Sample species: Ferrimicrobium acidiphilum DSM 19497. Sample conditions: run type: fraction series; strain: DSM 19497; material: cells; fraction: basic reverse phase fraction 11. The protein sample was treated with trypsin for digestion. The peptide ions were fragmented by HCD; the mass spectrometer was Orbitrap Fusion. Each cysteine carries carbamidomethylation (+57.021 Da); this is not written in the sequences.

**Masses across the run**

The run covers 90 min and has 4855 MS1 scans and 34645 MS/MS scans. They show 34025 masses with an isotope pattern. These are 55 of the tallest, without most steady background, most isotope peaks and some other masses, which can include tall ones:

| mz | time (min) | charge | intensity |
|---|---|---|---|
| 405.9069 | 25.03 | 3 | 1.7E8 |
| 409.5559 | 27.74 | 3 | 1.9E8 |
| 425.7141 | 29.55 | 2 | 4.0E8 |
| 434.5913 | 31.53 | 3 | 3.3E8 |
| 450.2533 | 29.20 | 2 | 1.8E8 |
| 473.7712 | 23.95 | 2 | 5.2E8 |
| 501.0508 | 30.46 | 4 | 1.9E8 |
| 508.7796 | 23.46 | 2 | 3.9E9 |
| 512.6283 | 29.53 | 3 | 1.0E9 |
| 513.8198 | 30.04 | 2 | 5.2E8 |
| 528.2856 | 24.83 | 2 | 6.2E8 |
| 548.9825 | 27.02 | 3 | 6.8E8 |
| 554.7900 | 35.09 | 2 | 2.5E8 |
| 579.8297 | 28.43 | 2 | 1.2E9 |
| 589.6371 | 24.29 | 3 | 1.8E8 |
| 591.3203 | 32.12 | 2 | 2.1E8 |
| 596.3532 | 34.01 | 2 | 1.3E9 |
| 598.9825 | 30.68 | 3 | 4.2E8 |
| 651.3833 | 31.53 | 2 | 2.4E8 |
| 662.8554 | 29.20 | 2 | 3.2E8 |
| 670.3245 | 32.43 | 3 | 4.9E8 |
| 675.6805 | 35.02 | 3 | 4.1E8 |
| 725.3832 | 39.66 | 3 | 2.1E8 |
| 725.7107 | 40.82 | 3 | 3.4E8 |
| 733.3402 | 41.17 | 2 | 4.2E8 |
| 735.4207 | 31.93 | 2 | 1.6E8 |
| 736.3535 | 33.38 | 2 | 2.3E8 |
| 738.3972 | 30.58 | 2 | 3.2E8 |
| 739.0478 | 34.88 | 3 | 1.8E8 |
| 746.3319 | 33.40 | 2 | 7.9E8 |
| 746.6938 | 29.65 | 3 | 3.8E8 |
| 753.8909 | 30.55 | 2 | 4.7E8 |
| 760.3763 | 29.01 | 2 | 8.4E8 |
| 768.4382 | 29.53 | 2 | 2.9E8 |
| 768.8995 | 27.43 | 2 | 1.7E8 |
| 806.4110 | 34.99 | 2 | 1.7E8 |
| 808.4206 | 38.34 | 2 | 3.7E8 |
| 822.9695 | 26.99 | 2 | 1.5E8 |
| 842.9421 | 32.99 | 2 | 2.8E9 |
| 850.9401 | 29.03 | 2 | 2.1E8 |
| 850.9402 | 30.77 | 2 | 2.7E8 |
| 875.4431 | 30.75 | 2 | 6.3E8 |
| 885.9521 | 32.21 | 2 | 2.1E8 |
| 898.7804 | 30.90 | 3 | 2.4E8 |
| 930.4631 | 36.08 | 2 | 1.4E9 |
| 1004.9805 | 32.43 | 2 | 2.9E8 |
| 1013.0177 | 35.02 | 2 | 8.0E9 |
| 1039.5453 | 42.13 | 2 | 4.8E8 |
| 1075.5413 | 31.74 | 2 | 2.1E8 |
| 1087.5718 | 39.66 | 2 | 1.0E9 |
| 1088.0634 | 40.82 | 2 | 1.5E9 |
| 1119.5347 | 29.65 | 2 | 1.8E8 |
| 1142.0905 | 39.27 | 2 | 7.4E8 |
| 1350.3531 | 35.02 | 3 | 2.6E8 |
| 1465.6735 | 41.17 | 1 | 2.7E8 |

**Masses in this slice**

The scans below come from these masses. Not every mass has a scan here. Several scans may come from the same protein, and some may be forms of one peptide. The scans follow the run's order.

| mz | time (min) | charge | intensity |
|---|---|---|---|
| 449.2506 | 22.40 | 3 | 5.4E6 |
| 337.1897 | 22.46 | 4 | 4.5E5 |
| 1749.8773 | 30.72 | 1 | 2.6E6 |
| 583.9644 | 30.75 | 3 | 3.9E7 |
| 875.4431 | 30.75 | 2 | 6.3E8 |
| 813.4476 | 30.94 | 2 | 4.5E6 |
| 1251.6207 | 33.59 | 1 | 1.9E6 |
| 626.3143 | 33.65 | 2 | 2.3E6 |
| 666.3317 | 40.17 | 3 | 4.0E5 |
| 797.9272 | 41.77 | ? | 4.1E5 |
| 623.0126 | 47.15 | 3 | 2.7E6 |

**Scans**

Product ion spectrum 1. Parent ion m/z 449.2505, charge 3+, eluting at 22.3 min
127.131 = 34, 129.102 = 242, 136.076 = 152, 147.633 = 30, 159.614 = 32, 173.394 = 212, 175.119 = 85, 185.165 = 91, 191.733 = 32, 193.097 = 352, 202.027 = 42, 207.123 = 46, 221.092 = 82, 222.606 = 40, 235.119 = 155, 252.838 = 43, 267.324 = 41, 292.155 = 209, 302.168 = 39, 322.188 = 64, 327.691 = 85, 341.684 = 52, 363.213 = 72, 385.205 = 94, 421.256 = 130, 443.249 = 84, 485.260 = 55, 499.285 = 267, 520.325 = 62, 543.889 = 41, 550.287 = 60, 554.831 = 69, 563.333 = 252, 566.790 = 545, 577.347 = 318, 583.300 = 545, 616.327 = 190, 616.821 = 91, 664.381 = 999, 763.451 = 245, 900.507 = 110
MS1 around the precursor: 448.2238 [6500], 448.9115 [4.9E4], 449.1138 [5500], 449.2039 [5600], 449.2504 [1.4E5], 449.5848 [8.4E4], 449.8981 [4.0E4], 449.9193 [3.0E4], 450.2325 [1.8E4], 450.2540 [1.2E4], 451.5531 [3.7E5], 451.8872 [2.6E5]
Annotation: 175.119 y1; 322.188 y2; 421.256 y3; 520.325 y4; 577.347 y5; 664.381 y6; 763.451 y7; 900.507 y8; 499.285 y9²⁺; 563.333 y10²⁺; 221.092 b2; 583.300 b5; 292.155 b5²⁺; 341.684 b6²⁺; 385.205 b7²⁺; 193.097 a2; 443.249 precursor-H2O³⁺; 207.123 int(PH-CO); 235.119 int(PH); 363.213 int(KPH); 136.076 Imm-Y
Matches:
1. GYKPHVSGVVFR | 0.99

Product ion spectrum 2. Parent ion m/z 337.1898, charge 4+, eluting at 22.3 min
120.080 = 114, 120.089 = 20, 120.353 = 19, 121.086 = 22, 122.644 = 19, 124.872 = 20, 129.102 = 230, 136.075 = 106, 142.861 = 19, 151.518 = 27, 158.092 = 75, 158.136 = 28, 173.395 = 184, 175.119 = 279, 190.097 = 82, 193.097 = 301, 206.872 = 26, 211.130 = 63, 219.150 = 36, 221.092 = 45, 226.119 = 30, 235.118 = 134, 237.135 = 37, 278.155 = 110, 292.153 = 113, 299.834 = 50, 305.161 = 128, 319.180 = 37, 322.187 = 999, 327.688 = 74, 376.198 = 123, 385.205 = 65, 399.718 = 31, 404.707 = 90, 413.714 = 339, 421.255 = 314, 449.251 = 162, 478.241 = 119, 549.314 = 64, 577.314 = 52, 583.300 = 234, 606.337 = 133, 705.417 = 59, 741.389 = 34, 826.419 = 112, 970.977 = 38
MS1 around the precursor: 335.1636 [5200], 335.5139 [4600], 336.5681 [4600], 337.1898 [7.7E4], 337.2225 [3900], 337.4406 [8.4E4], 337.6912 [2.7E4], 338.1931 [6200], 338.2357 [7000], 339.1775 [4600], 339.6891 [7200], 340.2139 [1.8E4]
Same neutral mass as scan 1, in a different charge state and at about the same time. Recurring here: scan 1's b2, b5, b5²⁺, b7²⁺, y1, y2 and y3.
Annotation: 175.119 y1; 322.187 y2; 421.255 y3; 211.130 y3²⁺; 221.092 b2; 583.300 b5; 292.153 b5²⁺; 385.205 b7²⁺; 826.419 b8; 413.714 b8²⁺; 158.092 y1-NH3; 305.161 y2-NH3; 376.198 b7-H2O²⁺; 404.707 b8-H2O²⁺; 577.314 b11-H2O²⁺; 193.097 a2; 449.251 precursor³⁺; 235.118 int(PH); 237.135 int(HV); 478.241 int(PHVSG); 120.080 Imm-F; 136.075 Imm-Y; 121.086 Imm-F isotope
Matches:
1. GYKPHVSGVVFR | 0.99

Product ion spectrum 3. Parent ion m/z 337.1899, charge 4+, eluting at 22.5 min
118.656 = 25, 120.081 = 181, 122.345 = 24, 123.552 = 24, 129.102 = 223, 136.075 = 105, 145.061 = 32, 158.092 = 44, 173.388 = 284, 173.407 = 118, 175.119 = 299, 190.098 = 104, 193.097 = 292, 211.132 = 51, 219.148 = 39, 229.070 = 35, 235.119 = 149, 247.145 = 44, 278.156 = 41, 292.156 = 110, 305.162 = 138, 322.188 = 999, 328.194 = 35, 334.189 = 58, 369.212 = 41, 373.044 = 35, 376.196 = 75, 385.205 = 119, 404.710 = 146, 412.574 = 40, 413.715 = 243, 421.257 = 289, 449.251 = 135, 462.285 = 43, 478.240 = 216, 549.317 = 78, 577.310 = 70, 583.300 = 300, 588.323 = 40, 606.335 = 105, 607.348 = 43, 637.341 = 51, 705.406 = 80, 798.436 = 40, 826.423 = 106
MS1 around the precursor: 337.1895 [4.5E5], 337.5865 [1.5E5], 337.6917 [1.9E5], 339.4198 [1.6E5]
The same precursor as scan 2 and at about the same time. Recurring here: that scan's b5²⁺, b7²⁺, b8, b8²⁺, y1, y2, y3 and y3²⁺.
Annotation: 175.119 y1; 322.188 y2; 421.257 y3; 211.132 y3²⁺; 583.300 b5; 292.156 b5²⁺; 385.205 b7²⁺; 826.423 b8; 413.715 b8²⁺; 158.092 y1-NH3; 305.162 y2-NH3; 376.196 b7-H2O²⁺; 404.710 b8-H2O²⁺; 577.310 b11-H2O²⁺; 193.097 a2; 449.251 precursor³⁺; 145.061 int(SG); 219.148 int(VF-CO); 235.119 int(PH); 247.145 int(VF); 334.189 int(PHV); 462.285 int(KPHV); 478.240 int(PHVSG); 120.081 Imm-F; 136.075 Imm-Y
Matches:
1. GYKPHVSGVVFR | 0.99

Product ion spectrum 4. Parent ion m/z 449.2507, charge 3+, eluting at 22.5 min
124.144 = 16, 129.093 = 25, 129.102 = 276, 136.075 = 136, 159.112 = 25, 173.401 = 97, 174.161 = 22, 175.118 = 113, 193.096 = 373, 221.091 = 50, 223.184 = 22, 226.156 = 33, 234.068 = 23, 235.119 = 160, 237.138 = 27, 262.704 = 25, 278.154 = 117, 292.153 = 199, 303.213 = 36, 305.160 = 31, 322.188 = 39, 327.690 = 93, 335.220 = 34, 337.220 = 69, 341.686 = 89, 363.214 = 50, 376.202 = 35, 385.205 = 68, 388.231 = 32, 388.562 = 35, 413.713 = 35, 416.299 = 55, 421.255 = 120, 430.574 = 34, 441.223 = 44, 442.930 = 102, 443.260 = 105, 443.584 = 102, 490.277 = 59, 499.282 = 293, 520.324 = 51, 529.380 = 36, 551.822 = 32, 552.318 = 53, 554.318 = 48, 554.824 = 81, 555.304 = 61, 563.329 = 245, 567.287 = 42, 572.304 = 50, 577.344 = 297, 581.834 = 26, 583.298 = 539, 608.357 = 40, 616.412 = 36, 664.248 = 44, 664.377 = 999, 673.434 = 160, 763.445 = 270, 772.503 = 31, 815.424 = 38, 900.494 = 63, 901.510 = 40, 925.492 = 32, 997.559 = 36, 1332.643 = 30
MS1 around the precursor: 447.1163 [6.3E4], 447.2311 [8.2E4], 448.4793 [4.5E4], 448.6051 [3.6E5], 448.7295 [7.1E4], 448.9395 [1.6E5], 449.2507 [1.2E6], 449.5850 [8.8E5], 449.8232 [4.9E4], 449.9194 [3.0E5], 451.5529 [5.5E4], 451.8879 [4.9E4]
Same neutral mass as scan 2, at another charge and at about the same time. Shared peaks include scan 2's b2, b5, b5²⁺, b7²⁺, b8²⁺, y1, y2 and y3.
Annotation: 175.118 y1; 322.188 y2; 421.255 y3; 520.324 y4; 577.344 y5; 664.377 y6; 763.445 y7; 900.494 y8; 997.559 y9; 499.282 y9²⁺; 563.329 y10²⁺; 221.091 b2; 583.298 b5; 292.153 b5²⁺; 341.686 b6²⁺; 385.205 b7²⁺; 413.713 b8²⁺; 925.492 b9; 305.160 y2-NH3; 490.277 y9-H2O²⁺; 554.318 y10-H2O²⁺; 376.202 b7-H2O²⁺; 193.096 a2; 555.304 a5; 226.156 int(KP); 235.119 int(PH); 363.214 int(KPH); 136.075 Imm-Y
Matches:
1. GYKPHVSGVVFR | 0.99

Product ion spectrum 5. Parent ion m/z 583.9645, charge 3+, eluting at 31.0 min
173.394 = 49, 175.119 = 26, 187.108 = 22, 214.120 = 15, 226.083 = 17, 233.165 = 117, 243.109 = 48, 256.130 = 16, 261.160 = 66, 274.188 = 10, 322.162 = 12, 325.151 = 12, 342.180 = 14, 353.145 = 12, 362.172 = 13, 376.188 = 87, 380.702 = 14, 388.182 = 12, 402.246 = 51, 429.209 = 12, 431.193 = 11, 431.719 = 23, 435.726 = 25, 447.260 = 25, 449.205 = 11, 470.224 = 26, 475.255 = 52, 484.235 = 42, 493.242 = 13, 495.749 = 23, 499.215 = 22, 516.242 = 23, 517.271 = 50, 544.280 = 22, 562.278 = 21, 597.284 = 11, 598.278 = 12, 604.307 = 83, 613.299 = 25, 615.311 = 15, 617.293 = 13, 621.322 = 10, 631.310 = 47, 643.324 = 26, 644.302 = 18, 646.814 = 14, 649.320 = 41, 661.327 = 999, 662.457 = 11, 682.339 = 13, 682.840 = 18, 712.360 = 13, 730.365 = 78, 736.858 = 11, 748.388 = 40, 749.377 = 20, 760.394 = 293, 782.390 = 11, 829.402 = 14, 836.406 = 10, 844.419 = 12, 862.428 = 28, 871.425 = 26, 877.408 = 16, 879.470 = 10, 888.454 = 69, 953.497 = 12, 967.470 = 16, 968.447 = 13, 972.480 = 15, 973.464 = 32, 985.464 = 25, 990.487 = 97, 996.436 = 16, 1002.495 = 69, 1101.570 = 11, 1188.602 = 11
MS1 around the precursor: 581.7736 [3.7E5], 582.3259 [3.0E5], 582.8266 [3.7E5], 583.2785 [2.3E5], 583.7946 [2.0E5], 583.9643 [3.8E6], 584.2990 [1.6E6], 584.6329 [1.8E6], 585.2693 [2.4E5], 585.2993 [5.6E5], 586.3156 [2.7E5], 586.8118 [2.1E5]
Annotation: 175.119 y1; 274.188 y2; 402.246 y3; 517.271 y4; 604.307 y5; 661.327 y6; 760.394 y7; 380.702 y7²⁺; 888.454 y8; 1002.495 y9; 1101.570 y10; 1188.602 y11; 261.160 b2; 376.188 b3; 475.255 b4; 649.320 b6; 748.388 b7; 862.428 b8; 990.487 b9; 643.324 y6-H2O; 644.302 y6-NH3; 322.162 y6-H2O²⁺; 871.425 y8-NH3; 435.726 y8-H2O²⁺; 985.464 y9-NH3; 493.242 y9-NH3²⁺; 736.858 y14-NH3²⁺; 544.280 b5-H2O; 631.310 b6-H2O; 844.419 b8-H2O; 972.480 b9-H2O; 973.464 b9-NH3; 233.165 a2; 447.260 a4; 621.322 a6; 187.108 int(VS); 214.120 int(VN); 243.109 int(NQ); 342.180 int(VNQ); 362.172 int(FDV); 388.182 int(SSVN); 429.209 int(SVNQ); 449.205 int(FDVS)
Matches:
1. IFDVSSVNQVGSDQVR | 0.99

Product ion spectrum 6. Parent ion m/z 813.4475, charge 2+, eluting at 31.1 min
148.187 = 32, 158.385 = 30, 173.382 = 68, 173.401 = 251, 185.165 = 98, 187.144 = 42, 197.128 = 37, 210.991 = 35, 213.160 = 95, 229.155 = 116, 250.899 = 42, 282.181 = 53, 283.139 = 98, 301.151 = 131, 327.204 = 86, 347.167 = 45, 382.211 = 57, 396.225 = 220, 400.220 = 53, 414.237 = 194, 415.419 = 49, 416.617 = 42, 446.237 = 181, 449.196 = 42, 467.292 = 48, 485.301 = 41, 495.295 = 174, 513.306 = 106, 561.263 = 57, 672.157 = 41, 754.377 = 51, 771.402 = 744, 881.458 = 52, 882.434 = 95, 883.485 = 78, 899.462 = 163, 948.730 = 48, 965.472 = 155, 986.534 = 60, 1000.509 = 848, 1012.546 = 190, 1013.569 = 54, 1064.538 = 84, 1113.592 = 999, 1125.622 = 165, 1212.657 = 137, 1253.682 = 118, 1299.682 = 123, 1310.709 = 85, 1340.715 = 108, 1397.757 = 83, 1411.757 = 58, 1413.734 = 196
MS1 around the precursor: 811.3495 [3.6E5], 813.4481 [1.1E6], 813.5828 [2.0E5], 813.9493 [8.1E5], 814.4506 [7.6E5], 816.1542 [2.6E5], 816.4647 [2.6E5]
Annotation: 347.167 y3; 446.237 y4; 561.263 y5; 771.402 y7; 899.462 y8; 1000.509 y9; 1113.592 y10; 1212.657 y11; 1299.682 y12; 1413.734 y13; 213.160 b2; 327.204 b3; 414.237 b4; 513.306 b5; 754.377 y7-NH3; 881.458 y8-H2O; 882.434 y8-NH3; 396.225 b4-H2O; 495.295 b5-H2O; 185.165 a2; 283.139 int(VNS-H2O); 301.151 int(VNS); 400.220 int(VNSV)
Matches:
1. IVNSVITQPIDVGDR | 0.99

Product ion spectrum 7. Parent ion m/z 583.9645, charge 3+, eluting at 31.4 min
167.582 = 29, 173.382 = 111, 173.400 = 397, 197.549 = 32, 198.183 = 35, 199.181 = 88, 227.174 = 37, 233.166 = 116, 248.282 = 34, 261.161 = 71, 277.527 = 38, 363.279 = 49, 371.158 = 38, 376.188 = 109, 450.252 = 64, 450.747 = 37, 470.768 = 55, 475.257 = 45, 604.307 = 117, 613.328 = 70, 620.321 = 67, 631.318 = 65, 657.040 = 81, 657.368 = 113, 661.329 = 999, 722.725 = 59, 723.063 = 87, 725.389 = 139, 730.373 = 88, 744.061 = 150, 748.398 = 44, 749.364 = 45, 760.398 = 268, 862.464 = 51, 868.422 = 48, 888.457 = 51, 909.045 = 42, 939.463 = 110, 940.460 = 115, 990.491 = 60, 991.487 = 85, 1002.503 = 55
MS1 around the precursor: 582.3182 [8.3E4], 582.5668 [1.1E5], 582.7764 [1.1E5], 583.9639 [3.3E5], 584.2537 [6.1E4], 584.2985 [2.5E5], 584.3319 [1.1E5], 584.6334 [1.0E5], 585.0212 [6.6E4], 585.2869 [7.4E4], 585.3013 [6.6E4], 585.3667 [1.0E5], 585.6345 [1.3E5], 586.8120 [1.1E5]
Same precursor as scan 5 and at about the same time. Shared peaks include scan 5's b3, b4, b9, y5, y6, y7, y8 and y9.
Annotation: 604.307 y5; 661.329 y6; 760.398 y7; 888.457 y8; 1002.503 y9; 261.161 b2; 376.188 b3; 475.257 b4; 990.491 b9; 730.373 b7-H2O; 233.166 a2
Matches:
1. IFDVSSVNQVGSDQVR | 0.99

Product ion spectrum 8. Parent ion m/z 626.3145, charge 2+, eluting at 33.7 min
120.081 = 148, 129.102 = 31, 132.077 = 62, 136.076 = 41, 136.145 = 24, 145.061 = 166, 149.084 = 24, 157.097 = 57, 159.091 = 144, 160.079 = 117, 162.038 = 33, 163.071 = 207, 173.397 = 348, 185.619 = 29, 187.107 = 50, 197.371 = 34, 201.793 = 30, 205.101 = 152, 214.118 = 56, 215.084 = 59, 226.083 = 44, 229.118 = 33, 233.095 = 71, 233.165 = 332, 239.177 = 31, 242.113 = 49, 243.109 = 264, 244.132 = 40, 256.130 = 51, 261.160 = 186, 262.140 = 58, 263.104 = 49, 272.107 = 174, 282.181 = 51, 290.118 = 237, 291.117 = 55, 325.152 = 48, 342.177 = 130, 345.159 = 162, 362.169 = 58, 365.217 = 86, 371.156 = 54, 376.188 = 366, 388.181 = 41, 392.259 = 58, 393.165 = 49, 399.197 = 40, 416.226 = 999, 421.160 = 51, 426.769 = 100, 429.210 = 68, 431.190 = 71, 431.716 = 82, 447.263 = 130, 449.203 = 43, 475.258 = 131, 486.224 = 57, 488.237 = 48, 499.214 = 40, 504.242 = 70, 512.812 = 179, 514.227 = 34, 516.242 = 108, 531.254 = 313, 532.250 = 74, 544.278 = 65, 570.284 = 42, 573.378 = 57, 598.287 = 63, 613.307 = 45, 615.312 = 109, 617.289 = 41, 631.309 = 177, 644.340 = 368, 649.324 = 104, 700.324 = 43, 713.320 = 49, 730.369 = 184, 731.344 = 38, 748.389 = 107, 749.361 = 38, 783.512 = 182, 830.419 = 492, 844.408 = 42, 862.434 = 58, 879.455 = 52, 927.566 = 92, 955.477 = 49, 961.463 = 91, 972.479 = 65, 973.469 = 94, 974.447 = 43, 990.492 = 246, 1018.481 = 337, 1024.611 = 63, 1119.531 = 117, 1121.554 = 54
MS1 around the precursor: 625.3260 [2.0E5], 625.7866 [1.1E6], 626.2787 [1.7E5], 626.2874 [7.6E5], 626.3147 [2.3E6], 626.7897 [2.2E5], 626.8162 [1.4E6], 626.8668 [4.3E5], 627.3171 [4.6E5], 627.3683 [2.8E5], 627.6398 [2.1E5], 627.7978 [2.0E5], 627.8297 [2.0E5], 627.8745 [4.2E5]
Compared with scan 5, this peptide measures about 498.26 Da lighter. Recurring here: that scan's b2, b3, b4, b6, b7, b8 and b9. Moved by the same mass: scan 5's y6 to 163.071 (y2 here), y7 to 262.140 (y3 here), y9 to 504.242 (y5 here).
Annotation: 163.071 y2; 262.140 y3; 504.242 y5; 261.160 b2; 376.188 b3; 475.258 b4; 649.324 b6; 748.389 b7; 862.434 b8; 990.492 b9; 145.061 y2-H2O; 244.132 y3-H2O; 974.447 y10-NH3; 544.278 b5-H2O; 631.309 b6-H2O; 972.479 b9-H2O; 973.469 b9-NH3; 233.165 a2; 447.263 a4; 342.177 int(VNQ); 362.169 int(FDV); 388.181 int(SSVN); 399.197 int(NQVG); 429.210 int(SVNQ); 449.203 int(FDVS); 120.081 Imm-F
Matches:
1. IFDVSSVNQVGS | 0.99

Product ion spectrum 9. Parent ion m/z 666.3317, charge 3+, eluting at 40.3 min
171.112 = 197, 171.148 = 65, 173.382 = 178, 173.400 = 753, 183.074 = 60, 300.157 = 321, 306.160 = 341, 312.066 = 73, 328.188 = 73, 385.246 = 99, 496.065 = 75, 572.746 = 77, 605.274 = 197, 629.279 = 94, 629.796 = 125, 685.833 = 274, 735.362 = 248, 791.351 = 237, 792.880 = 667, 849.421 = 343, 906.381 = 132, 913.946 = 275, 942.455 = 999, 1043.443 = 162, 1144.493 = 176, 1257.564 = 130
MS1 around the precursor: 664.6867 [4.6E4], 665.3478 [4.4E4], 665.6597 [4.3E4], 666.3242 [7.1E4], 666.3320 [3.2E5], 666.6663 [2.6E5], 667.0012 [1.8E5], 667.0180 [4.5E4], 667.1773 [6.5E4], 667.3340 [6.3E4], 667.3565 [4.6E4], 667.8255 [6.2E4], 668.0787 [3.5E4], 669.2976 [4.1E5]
Annotation: 306.160 y2; 605.274 y5; 791.351 y6; 906.381 y7; 1043.443 y8; 1144.493 y9; 572.746 y9²⁺; 1257.564 y10; 685.833 y11²⁺; 735.362 y12²⁺; 792.880 y13²⁺; 849.421 y14²⁺; 913.946 y15²⁺; 942.455 y16²⁺; 171.112 b2; 300.157 b3; 328.188 int(IDV)
Matches:
1. LGEIDVLLTHDWPSDMR | 0.99

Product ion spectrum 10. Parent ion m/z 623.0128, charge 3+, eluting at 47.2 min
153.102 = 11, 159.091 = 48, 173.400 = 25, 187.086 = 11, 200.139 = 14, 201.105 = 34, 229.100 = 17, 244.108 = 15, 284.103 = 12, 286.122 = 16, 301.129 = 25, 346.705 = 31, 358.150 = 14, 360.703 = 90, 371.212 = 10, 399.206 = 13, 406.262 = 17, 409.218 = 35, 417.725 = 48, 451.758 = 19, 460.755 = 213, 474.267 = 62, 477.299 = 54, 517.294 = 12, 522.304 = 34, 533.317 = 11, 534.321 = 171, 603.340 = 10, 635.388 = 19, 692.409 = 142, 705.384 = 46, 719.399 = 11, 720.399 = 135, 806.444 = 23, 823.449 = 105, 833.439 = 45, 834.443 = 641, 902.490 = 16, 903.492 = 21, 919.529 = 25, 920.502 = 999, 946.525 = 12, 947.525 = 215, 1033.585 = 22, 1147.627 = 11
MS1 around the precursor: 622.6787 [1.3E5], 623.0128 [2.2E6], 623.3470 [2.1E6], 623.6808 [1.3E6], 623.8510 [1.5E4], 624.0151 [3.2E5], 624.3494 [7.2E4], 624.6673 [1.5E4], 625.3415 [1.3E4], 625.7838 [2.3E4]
Annotation: no assignments
Matches: not identified

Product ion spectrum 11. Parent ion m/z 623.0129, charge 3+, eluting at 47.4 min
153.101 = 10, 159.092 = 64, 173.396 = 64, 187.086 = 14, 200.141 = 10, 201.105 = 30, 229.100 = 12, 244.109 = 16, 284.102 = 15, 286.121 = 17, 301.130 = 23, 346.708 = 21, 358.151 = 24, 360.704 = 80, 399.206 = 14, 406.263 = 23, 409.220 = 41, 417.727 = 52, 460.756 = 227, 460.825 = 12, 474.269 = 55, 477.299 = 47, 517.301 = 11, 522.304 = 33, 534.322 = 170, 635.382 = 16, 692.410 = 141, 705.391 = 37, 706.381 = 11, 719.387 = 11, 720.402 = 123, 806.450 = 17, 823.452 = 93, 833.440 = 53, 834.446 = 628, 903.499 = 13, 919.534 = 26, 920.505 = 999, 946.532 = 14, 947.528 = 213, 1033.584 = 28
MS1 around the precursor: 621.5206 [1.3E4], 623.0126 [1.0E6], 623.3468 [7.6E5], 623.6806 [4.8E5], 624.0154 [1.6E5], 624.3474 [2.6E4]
Annotation: no assignments
Matches: unassigned

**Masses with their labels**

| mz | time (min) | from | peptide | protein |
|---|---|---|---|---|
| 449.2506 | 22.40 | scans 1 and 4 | GYKPHVSGVVFR | hbpA |
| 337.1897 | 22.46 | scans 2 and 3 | GYKPHVSGVVFR | hbpA |
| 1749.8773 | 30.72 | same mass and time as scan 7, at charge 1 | IFDVSSVNQVGSDQVR | hbpA |
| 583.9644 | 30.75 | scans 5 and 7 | IFDVSSVNQVGSDQVR | hbpA |
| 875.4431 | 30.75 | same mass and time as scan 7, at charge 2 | IFDVSSVNQVGSDQVR | hbpA |
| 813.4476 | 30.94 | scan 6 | IVNSVITQPIDVGDR | gmr5 |
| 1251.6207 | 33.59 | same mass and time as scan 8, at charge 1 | IFDVSSVNQVGS | hbpA |
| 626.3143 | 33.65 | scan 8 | IFDVSSVNQVGS | hbpA |
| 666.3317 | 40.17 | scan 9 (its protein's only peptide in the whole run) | LGEIDVLLTHDWPSDMR | Calcineurin-like phosphoesterase superfamily domain protein (A0A0D8FVY9) (rests on one peptide) |
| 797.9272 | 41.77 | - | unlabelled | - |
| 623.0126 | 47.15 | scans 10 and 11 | unlabelled | - |

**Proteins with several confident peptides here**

- Scans 1, 2, 3, 4, 5, 7 and 8: 3 peptides of Heme-binding protein A (hbpA, A0A0D8FTQ9). These scans cover residues 145-160 and 222-233 of its 525 residues.